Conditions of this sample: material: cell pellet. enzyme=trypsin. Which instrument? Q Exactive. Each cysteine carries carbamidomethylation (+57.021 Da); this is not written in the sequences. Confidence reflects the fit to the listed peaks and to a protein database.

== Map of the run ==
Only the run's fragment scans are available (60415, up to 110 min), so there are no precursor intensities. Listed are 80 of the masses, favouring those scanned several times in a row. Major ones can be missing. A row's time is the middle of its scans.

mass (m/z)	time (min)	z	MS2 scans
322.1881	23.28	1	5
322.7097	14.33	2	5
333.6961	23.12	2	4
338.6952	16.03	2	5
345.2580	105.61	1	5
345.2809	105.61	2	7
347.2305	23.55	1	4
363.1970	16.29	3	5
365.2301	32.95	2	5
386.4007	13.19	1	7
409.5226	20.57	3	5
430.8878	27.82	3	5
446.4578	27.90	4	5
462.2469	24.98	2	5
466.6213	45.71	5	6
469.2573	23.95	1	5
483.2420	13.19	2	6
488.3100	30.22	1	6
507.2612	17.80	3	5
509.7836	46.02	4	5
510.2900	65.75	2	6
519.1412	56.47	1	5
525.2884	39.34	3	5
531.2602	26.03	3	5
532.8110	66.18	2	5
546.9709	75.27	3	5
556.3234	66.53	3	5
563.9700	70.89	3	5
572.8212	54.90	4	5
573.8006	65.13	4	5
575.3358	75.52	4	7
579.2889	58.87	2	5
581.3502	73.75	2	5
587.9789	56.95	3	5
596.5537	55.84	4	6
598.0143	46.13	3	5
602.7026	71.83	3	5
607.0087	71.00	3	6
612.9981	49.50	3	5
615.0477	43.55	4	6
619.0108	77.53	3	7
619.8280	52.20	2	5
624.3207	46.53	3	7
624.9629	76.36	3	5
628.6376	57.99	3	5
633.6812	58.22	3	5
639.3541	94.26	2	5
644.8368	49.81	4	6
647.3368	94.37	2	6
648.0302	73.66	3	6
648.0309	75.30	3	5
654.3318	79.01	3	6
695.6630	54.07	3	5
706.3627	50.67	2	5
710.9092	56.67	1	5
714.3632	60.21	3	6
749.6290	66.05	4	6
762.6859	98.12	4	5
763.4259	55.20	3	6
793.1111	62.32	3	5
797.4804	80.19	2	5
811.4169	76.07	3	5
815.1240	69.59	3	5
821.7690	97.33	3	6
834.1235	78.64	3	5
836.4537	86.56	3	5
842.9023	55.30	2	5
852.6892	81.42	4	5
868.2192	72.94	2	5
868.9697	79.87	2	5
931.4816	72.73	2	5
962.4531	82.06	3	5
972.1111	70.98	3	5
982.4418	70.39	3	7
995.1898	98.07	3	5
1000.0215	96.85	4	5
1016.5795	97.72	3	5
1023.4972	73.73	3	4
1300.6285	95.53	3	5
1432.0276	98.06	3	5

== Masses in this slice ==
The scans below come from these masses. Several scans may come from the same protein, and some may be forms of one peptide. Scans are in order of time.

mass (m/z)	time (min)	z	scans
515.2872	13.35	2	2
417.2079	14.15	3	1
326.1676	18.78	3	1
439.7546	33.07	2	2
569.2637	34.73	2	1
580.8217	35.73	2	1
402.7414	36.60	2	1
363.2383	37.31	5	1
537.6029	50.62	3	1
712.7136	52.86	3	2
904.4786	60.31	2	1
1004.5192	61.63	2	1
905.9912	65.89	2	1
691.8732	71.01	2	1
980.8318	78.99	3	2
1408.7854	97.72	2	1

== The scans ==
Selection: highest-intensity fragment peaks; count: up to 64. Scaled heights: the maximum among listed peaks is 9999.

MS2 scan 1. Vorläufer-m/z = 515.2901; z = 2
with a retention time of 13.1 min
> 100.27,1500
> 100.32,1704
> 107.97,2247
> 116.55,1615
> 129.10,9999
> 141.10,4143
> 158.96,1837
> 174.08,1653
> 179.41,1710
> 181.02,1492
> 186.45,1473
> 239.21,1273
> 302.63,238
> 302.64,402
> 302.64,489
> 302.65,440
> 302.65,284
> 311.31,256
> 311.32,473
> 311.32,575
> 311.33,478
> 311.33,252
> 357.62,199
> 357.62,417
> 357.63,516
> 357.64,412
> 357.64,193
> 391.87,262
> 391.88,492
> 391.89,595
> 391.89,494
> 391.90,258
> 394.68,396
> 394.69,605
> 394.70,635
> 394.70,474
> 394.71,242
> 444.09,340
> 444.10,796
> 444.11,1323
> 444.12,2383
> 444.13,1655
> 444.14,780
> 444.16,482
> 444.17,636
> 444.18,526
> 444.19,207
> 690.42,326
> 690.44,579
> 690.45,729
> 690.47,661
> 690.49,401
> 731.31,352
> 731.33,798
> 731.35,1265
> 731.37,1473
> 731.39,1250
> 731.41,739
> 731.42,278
Ions assigned: 731.37 = y7
Ranking: {"KVAIEAGADR": "toss-up"}

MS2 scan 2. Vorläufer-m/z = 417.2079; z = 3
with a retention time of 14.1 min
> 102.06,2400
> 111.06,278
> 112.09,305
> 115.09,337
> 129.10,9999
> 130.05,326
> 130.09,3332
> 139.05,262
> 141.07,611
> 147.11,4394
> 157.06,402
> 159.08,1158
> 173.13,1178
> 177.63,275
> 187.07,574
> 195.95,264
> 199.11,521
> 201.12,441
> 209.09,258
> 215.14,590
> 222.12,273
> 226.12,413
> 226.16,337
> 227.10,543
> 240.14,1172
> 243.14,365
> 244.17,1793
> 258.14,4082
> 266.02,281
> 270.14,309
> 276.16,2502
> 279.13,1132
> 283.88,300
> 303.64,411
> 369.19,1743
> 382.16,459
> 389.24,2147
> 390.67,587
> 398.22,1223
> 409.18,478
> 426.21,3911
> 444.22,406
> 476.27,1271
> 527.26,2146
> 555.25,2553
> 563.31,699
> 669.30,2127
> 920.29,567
Ions assigned: 147.11 = y1; 276.16 = y2; 389.24 = y3; 476.27 = y4; 563.31 = y5; 444.22 = b4; 129.10 = y1-H2O; 130.09 = y1-NH3; 258.14 = y2-H2O; 369.19 = b3-H2O; 426.21 = b4-H2O; 555.25 = b5-H2O; 669.30 = b6-H2O; 102.06 = a1; 159.08 = int GE-CO; 173.13 = int SL-CO; 187.07 = int GE; 201.12 = int SL; 215.14 = int LE-CO; 243.14 = int LE; 112.09 = imm R-NH3
Ranking: {"ETRGENSSLEK": "near certain"}

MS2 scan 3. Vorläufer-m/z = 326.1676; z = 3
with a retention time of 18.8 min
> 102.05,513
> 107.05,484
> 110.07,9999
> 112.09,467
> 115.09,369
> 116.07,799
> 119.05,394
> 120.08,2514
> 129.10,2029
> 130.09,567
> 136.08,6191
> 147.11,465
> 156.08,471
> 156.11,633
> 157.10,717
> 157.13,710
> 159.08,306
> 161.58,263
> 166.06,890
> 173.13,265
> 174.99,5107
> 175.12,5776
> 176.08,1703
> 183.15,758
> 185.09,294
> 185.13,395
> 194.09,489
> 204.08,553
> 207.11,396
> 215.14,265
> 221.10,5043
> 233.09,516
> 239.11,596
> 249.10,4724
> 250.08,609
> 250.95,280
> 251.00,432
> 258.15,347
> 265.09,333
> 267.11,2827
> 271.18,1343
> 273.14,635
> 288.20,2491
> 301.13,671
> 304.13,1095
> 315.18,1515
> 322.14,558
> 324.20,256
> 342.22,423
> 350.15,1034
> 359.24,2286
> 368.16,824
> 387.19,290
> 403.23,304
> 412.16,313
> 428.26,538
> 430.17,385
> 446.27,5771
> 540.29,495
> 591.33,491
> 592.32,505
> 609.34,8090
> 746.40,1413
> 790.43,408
Ions assigned: 175.12 = y1; 288.20 = y2; 359.24 = y3; 446.27 = y4; 609.34 = y5; 746.40 = y6; 368.16 = b3; 271.18 = y2-NH3; 342.22 = y3-NH3; 428.26 = y4-H2O; 591.33 = y5-H2O; 350.15 = b3-H2O; 157.13 = int AI-CO; 159.08 = int SA; 185.13 = int AI; 239.11 = int EH-CO; 249.10 = int EH-H2O; 267.11 = int EH; 273.14 = int HY-CO; 301.13 = int HY; 304.13 = int YSA-H2O; 322.14 = int YSA; 412.16 = int EHY-H2O; 430.17 = int EHY; 102.05 = imm E; 110.07 = imm H; 112.09 = imm R-NH3; 136.08 = imm Y
Ranking: {"TEHYSAIR": "near certain"}

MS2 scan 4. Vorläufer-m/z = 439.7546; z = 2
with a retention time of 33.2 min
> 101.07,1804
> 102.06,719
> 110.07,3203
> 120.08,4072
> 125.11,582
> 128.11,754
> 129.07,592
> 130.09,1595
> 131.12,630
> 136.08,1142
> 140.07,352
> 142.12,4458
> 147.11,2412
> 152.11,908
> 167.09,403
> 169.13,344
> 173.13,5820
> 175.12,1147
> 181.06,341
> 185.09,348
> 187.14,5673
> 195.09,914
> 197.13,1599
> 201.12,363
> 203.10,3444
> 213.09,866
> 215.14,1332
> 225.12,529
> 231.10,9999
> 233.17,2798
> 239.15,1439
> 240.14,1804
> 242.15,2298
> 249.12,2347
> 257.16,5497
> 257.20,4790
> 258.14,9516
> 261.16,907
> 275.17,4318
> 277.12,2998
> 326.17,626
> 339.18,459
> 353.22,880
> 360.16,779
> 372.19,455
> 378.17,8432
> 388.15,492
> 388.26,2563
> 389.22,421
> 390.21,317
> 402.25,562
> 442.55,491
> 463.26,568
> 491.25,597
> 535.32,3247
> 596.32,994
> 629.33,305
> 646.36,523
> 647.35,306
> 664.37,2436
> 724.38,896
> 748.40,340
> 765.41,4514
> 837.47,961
Ions assigned: 147.11 = y1; 275.17 = y2; 388.26 = y3; 535.32 = y4; 664.37 = y5; 765.41 = y6; 215.14 = b2; 491.25 = b4; 130.09 = y1-NH3; 257.16 = y2-H2O; 258.14 = y2-NH3; 646.36 = y5-H2O; 647.35 = y5-NH3; 197.13 = b2-H2O; 326.17 = b3-H2O; 187.14 = a2; 463.26 = a4; 360.16 = int TEF-H2O; 378.17 = int TEF; 389.22 = int FIQ; 101.07 = imm Q; 102.06 = imm E; 120.08 = imm F
Ranking: {"ITEFIQK": "near certain"}
Apparently also in the isolation window: SIVNM[+15.9949]YGHLQGHVQR, charge 4, m/z 439.48; its peaks: 175.12 = y1; 201.12 = b2; 402.25 = y3; 596.32 = y5; 724.38 = y6; 837.47 = y7

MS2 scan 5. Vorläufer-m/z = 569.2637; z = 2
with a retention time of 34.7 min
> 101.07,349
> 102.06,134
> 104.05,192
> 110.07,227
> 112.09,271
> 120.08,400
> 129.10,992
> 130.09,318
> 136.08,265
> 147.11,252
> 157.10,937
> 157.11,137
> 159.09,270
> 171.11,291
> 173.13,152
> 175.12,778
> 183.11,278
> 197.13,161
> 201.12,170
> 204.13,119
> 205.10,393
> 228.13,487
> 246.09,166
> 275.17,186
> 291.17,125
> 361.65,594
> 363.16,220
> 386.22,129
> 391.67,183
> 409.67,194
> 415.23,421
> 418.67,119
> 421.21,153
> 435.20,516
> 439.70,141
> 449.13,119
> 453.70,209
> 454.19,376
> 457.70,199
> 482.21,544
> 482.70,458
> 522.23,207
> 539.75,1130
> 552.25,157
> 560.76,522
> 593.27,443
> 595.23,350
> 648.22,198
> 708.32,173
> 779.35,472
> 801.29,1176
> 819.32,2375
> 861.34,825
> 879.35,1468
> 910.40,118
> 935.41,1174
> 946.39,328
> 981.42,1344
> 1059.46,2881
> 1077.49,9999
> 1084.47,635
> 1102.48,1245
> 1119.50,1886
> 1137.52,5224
Ions assigned: 147.11 = y1; 275.17 = y3; 435.20 = y4; 595.23 = y5; 708.32 = y6; 779.35 = y7; 910.40 = y8; 228.13 = b2; 129.10 = y1-H2O; 130.09 = y1-NH3; 201.12 = y2-NH3; 560.76 = precursor-NH3 2+; 1137.52 = precursor; 104.05 = imm M
Ranking: {"INMALCCGAK": "very likely"}

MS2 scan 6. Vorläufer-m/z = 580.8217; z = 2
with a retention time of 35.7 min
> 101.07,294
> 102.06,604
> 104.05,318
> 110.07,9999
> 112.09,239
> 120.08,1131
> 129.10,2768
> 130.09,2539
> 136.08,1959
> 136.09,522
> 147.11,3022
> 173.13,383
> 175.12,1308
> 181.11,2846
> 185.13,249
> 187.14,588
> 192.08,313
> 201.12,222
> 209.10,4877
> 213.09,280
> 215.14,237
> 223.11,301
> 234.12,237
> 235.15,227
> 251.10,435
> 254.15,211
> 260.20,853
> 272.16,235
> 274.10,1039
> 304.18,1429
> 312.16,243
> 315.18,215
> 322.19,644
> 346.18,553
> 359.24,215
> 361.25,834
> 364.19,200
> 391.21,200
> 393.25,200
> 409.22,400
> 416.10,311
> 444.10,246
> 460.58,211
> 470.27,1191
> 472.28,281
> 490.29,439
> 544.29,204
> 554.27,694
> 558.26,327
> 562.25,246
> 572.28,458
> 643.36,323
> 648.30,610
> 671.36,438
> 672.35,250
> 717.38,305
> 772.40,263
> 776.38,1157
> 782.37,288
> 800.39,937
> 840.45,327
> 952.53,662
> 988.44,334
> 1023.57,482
Ions assigned: 147.11 = y1; 260.20 = y2; 361.25 = y3; 490.29 = y4; 952.53 = y8; 1023.57 = y9; 209.10 = b2; 322.19 = b3; 409.22 = b4; 572.28 = b5; 671.36 = b6; 800.39 = b7; 129.10 = y1-H2O; 130.09 = y1-NH3; 472.28 = y4-H2O; 304.18 = b3-H2O; 391.21 = b4-H2O; 554.27 = b5-H2O; 782.37 = b7-H2O; 181.11 = a2; 643.36 = a6; 772.40 = a7; 173.13 = int LS-CO; 185.13 = int AL; 187.14 = int TL-CO; 201.12 = int LS; 215.14 = int TL; 223.11 = int SY-CO; 251.10 = int SY; 254.15 = int ALS-H2O; 272.16 = int ALS; 346.18 = int LSY-H2O; 364.19 = int LSY; 102.06 = imm E; 110.07 = imm H; 136.08 = imm Y
Ranking: {"HALSYVETLK": "near certain"}

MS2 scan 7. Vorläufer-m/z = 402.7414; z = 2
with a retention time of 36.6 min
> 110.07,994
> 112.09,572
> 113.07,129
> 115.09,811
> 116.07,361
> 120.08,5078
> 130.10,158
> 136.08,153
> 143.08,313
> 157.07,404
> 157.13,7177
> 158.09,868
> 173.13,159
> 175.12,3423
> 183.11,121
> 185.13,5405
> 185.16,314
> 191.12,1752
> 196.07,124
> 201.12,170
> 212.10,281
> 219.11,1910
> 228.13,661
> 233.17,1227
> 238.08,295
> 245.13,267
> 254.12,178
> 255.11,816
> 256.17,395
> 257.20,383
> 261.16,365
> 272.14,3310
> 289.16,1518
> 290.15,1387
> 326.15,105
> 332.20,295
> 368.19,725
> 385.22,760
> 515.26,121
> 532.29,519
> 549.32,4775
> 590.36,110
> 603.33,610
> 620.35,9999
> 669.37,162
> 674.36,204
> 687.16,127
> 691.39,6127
Ions assigned: 175.12 = y1; 289.16 = y2; 549.32 = y4; 620.35 = y5; 691.39 = y6; 185.13 = b2; 256.17 = b3; 158.09 = y1-NH3; 272.14 = y2-NH3; 532.29 = y4-NH3; 603.33 = y5-NH3; 674.36 = y6-NH3; 385.22 = b4-H2O; 157.13 = a2; 115.09 = int AA-CO; 143.08 = int AA; 191.12 = int AF-CO; 219.11 = int AF; 228.13 = int IN; 233.17 = int FI-CO; 261.16 = int FI; 290.15 = int AAF; 332.20 = int AFI; 112.09 = imm R-NH3; 120.08 = imm F
Ranking: {"LAAFINR": "near certain"}

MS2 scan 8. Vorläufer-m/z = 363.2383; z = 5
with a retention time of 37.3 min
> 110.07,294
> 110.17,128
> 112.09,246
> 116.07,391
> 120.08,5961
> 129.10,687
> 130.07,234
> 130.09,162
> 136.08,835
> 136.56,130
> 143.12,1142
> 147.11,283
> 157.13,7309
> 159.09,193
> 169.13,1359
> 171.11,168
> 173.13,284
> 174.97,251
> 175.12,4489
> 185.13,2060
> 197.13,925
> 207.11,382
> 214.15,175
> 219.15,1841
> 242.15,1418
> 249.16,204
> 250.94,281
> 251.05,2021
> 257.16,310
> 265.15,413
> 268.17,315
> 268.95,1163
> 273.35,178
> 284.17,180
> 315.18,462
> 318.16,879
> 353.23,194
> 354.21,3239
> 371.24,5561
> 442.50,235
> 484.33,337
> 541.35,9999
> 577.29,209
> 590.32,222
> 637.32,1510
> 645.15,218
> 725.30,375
Ions assigned: none made
Ranking: no reliable match

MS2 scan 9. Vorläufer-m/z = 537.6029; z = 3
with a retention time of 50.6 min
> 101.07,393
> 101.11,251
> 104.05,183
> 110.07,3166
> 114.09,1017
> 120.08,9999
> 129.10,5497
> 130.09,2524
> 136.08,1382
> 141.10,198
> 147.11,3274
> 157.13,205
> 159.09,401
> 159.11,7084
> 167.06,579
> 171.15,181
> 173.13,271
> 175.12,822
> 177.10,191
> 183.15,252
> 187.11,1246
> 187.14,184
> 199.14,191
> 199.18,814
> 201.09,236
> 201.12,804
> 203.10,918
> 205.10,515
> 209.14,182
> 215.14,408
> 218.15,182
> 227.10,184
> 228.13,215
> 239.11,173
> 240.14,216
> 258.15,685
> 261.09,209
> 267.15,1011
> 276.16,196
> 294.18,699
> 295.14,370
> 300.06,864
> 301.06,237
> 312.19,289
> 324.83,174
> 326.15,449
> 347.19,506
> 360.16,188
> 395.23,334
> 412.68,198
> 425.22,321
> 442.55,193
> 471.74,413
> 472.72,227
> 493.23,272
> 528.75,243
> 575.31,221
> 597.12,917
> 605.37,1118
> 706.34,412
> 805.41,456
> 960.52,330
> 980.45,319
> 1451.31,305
Ions assigned: 147.11 = y1; 276.16 = y2; 347.19 = y3; 575.31 = y5; 706.34 = y6; 805.41 = y7; 471.74 = y8 2+; 187.11 = b2; 129.10 = y1-H2O; 130.09 = y1-NH3; 258.15 = y2-H2O; 159.11 = a2; 201.09 = int AE; 239.11 = int TH; 261.09 = int ME; 267.15 = int FF-CO; 295.14 = int FF; 326.15 = int STH; 425.22 = int STHV; 101.11 = imm K; 104.05 = imm M; 110.07 = imm H; 120.08 = imm F
Ranking: {"SVFFSTHVMEVAEK": "near certain"}

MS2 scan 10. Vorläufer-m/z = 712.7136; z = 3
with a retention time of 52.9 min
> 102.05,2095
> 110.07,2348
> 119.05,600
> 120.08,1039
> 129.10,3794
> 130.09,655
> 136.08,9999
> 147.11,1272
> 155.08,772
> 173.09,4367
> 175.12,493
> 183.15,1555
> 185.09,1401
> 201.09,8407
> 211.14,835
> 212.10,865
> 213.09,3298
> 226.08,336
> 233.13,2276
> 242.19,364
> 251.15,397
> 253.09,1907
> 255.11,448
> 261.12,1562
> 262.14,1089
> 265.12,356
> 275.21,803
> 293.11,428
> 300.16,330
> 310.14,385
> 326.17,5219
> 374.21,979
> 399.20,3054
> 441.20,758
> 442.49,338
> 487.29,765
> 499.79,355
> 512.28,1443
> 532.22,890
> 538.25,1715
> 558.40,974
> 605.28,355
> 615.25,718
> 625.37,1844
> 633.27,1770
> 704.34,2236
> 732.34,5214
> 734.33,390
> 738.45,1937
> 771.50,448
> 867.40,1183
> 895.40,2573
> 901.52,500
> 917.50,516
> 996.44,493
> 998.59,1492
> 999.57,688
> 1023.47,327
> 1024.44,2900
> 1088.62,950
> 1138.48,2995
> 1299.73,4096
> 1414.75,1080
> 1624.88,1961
Ions assigned: 147.11 = y1; 275.21 = y2; 558.40 = y5; 771.50 = y7; 1088.62 = y10; 1299.73 = y12; 1414.75 = y13; 1624.88 = y15; 201.09 = b2; 300.16 = b3; 129.10 = y1-H2O; 130.09 = y1-NH3; 173.09 = a2; 310.14 = int PDP; 326.17 = int EVP; 441.20 = int EVPD; 538.25 = int PDPLD
Ranking: {"AEVPDPLDPNSTENVGLLKK": "near certain"}
Apparently also in the isolation window: DRMETVYENPYILIHDK, charge 3, m/z 712.69; its peaks: 262.14 = y2; 399.20 = y3; 512.28 = y4; 532.22 = b4; 625.37 = y5; 732.34 = b6; 738.45 = y6; 895.40 = b7; 1024.44 = b8; 1138.48 = b9

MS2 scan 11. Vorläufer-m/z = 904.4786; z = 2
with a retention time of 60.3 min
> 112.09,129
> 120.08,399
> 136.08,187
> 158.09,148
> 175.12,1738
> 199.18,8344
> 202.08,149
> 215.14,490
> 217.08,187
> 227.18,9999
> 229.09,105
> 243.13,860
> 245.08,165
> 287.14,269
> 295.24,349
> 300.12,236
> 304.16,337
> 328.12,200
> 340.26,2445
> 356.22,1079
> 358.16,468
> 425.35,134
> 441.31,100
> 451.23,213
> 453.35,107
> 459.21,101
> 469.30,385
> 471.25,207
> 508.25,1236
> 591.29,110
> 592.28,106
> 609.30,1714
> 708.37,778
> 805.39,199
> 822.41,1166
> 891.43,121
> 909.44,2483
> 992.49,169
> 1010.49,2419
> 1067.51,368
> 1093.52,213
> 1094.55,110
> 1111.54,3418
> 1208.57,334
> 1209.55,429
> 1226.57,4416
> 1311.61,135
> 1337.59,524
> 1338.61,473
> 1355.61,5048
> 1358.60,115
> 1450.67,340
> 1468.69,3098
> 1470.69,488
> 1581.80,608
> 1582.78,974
Ions assigned: 175.12 = y1; 304.16 = y2; 451.23 = y3; 508.25 = y4; 609.30 = y5; 708.37 = y6; 822.41 = y7; 909.44 = y8; 1010.49 = y9; 1111.54 = y10; 1226.57 = y11; 1355.61 = y12; 1468.69 = y13; 227.18 = b2; 340.26 = b3; 453.35 = b4; 158.09 = y1-NH3; 287.14 = y2-NH3; 591.29 = y5-H2O; 592.28 = y5-NH3; 805.39 = y7-NH3; 891.43 = y8-H2O; 992.49 = y9-H2O; 1093.52 = y10-H2O; 1208.57 = y11-H2O; 1209.55 = y11-NH3; 1337.59 = y12-H2O; 199.18 = a2; 425.35 = a4; 202.08 = int SN; 215.14 = int LE-CO; 217.08 = int DT; 243.13 = int LE; 245.08 = int ED; 356.22 = int ILE; 358.16 = int LED; 459.21 = int LEDT; 469.30 = int IILE; 471.25 = int ILED; 112.09 = imm R-NH3; 120.08 = imm F
Ranking: {"LIILEDTTSNVTGFER": "near certain"}

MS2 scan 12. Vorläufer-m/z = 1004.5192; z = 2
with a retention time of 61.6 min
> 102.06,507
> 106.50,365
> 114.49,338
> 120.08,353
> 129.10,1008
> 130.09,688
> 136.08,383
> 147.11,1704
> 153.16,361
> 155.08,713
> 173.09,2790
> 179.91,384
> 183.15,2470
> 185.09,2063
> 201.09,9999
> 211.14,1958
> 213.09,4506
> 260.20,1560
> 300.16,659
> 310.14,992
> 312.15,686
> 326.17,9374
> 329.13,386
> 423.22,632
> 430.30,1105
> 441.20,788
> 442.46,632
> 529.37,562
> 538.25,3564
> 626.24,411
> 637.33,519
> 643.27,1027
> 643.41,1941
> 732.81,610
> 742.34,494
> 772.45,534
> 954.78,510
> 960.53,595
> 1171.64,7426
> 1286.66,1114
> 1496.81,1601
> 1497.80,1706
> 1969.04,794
Relative to scan 10, this peptide measures about 128.10 Da lighter. The peaks in common include that scan's b2, b3 and y1. Moved by the same mass: scan 10's y5 to 430.30 (y4 here), y7 to 643.41 (y6 here), y10 to 960.53 (y9 here), y12 to 1171.64 (y11 here), y13 to 1286.66 (y12 here).
Ions assigned: 147.11 = y1; 260.20 = y2; 430.30 = y4; 529.37 = y5; 643.41 = y6; 772.45 = y7; 960.53 = y9; 1171.64 = y11; 1286.66 = y12; 1496.81 = y14; 201.09 = b2; 300.16 = b3; 129.10 = y1-H2O; 130.09 = y1-NH3; 173.09 = a2; 183.15 = int PL-CO; 185.09 = int PD-CO; 211.14 = int PL; 213.09 = int PD; 310.14 = int PDP; 312.15 = int VPD; 326.17 = int EVP; 423.22 = int PDPL; 441.20 = int EVPD; 538.25 = int PDPLD; 643.27 = int PNSTEN; 102.06 = imm E; 1497.80 = y14 M+1
Ranking: {"AEVPDPLDPNSTENVGLLK": "near certain"}

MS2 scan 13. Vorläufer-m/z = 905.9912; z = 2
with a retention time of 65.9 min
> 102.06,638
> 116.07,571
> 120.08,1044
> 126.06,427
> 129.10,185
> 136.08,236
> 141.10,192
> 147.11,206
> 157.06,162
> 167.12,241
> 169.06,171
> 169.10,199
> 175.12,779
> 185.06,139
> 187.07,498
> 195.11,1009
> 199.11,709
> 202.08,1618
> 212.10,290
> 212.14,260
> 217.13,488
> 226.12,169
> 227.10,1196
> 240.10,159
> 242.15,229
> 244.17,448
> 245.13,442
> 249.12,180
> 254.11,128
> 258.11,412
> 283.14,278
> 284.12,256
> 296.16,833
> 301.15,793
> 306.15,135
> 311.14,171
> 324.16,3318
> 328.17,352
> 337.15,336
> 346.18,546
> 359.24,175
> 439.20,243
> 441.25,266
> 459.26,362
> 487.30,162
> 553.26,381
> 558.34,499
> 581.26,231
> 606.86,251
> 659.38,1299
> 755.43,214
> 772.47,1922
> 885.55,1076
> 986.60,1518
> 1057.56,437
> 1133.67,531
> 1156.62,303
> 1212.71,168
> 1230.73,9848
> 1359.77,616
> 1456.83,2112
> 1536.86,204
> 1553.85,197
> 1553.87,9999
Ions assigned: 175.12 = y1; 359.24 = y3; 487.30 = y4; 558.34 = y5; 659.38 = y6; 772.47 = y7; 885.55 = y8; 986.60 = y9; 1133.67 = y10; 1230.73 = y11; 1359.77 = y12; 1456.83 = y13; 1553.87 = y14; 187.07 = b2; 258.11 = b3; 581.26 = b6; 1212.71 = y11-H2O; 606.86 = y11-H2O 2+; 1536.86 = y14-NH3; 169.06 = b2-H2O; 240.10 = b3-H2O; 337.15 = b4-H2O; 102.06 = a1; 553.26 = a6; 141.10 = int AP-CO; 167.12 = int PP-CO; 169.10 = int AP; 195.11 = int PP; 199.11 = int PE-CO; 217.13 = int PF-CO; 226.12 = int GAP; 227.10 = int PE; 245.13 = int PF; 249.12 = int FT; 301.15 = int TAQ; 306.15 = int PPE-H2O; 324.16 = int PPE; 328.17 = int PFT-H2O; 346.18 = int PFT; 459.26 = int PFTI; 120.08 = imm F
Ranking: {"EGAPPEPFTIITAQAIR": "near certain"}

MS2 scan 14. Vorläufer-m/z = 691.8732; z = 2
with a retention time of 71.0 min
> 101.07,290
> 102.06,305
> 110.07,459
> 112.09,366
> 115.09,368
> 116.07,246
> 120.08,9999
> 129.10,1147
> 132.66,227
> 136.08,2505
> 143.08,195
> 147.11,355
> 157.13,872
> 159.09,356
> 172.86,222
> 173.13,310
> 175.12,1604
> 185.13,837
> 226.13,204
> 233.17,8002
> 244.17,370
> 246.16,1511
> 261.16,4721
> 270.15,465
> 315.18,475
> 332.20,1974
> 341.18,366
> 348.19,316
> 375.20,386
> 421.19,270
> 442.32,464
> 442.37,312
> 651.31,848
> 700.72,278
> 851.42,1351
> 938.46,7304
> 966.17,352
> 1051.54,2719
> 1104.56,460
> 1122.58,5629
Ions assigned: 175.12 = y1; 246.16 = y2; 375.20 = y3; 651.31 = y5; 851.42 = y7; 938.46 = y8; 1051.54 = y9; 1122.58 = y10; 261.16 = b2; 332.20 = b3; 1104.56 = y10-H2O; 233.17 = a2; 157.13 = int IA-CO; 185.13 = int IA; 348.19 = int SLF; 102.06 = imm E; 112.09 = imm R-NH3; 120.08 = imm F
Ranking: {"FIALSSLFEEAR": "near certain"}

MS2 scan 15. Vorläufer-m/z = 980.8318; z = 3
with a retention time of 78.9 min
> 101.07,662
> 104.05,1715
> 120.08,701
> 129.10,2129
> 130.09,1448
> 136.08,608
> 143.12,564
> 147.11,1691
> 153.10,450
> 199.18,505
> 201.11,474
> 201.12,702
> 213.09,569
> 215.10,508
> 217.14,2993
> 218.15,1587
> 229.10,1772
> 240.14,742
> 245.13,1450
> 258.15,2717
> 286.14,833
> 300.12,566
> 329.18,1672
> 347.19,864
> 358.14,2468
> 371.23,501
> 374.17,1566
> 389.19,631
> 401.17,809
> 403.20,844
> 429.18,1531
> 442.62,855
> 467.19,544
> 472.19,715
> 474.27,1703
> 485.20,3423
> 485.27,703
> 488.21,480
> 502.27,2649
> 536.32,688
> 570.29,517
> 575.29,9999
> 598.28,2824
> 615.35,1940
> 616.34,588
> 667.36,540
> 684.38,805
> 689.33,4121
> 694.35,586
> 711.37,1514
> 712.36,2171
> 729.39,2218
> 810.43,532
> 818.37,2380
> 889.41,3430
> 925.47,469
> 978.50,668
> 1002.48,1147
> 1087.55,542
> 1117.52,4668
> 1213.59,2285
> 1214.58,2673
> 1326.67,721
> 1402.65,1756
Ions assigned: 147.11 = y1; 218.15 = y2; 347.19 = y3; 575.29 = y5; 689.33 = y6; 818.37 = y7; 889.41 = y8; 1002.48 = y9; 1117.52 = y10; 1402.65 = y13; 245.13 = b2; 403.20 = b4; 502.27 = b5; 615.35 = b6; 729.39 = b7; 1213.59 = b12; 1326.67 = b13; 129.10 = y1-H2O; 130.09 = y1-NH3; 201.12 = y2-NH3; 329.18 = y3-H2O; 712.36 = b7-NH3; 217.14 = a2; 474.27 = a5; 201.11 = int PM-CO; 213.09 = int PD; 215.10 = int VD; 229.10 = int PM; 240.14 = int TGV-H2O; 258.15 = int TGV; 286.14 = int DGI; 300.12 = int PDS; 358.14 = int PME; 371.23 = int ITGV; 401.17 = int DGID; 429.18 = int PMEA; 485.20 = int PDSGQ; 598.28 = int PDSGQI; 101.07 = imm Q; 104.05 = imm M
Ranking: {"MITGVLNPDSGQILVDGIDIAENPMEAK": "near certain"}

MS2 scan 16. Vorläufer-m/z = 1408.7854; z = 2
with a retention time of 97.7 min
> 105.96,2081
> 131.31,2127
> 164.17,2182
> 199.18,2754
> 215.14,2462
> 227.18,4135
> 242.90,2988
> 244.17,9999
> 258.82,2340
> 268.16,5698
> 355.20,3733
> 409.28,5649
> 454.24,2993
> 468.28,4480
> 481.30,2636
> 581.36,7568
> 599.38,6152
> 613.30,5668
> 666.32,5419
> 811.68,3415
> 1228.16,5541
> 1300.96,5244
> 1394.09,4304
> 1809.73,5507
Ions assigned: 244.17 = y2; 227.18 = b2; 599.38 = b6; 581.36 = b6-H2O; 199.18 = a2; 268.16 = int PAV; 454.24 = int PAVW; 613.30 = int PMVGLD; 666.32 = int PDPAVW
Ranking: {"LLITASLLPDPAVWILDEPMVGLDPK": "toss-up"}

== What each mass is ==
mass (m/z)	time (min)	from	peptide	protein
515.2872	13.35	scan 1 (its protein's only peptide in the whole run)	KVAIEAGADR (uncertain)	Lipoprotein (A0A1H9CLX4), if the peptide is right (rests on one peptide)
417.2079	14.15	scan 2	ETRGENSSLEK	ABC transporter ATP-binding protein (A0AAE6IS17)
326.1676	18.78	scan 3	TEHYSAIR	Isochorismatase family protein (A0AAE6IW25)
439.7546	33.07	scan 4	ITEFIQK	Isochorismatase family protein (A0AAE6IW25)
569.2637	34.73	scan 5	INMALCCGAK	Response regulatory domain-containing protein (A0A0B7GVN6)
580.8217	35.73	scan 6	HALSYVETLK	Isochorismatase family protein (A0AAE6IW25)
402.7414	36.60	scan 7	LAAFINR	Isochorismatase family protein (A0AAE6IW25)
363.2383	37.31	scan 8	not assigned	-
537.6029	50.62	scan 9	SVFFSTHVMEVAEK	ABC transporter ATP-binding protein (A0AAE6IS17)
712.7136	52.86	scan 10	AEVPDPLDPNSTENVGLLKK	Isochorismatase family protein (A0AAE6IW25)
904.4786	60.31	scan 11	LIILEDTTSNVTGFER	Isochorismatase family protein (A0AAE6IW25)
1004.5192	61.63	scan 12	AEVPDPLDPNSTENVGLLK	Isochorismatase family protein (A0AAE6IW25)
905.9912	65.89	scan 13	EGAPPEPFTIITAQAIR	Isochorismatase family protein (A0AAE6IW25)
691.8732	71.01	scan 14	FIALSSLFEEAR	Response regulatory domain-containing protein (A0A0B7GVN6)
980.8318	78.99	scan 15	MITGVLNPDSGQILVDGIDIAENPMEAK	ABC transporter ATP-binding protein (A0AAE6IS17)
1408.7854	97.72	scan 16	LLITASLLPDPAVWILDEPMVGLDPK (uncertain)	ABC transporter ATP-binding protein (A0AAE6IS17), if the peptide is right

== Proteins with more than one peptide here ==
- Scans 2, 9 and 15: 3 peptides of ABC transporter ATP-binding protein (FUT82_04370, A0AAE6IS17, Treponema phagedenis). These scans cover residues 48-75, 186-199 and 223-233 of its 267 residues. Scan 16 may belong here too.
- Scans 3, 4, 6, 7, 10, 11, 12 and 13: 8 peptides of Isochorismatase family protein (FUT82_14095, A0AAE6IW25, Treponema phagedenis). These scans cover residues 33-39, 69-85, 99-108, 150-156, 162-189 and 223-238 of its 263 residues.
- Scans 5 and 14: 2 peptides of Response regulatory domain-containing protein (FUT82_09520, A0A0B7GVN6, Treponema phagedenis). These scans cover residues 86-107 of its 127 residues.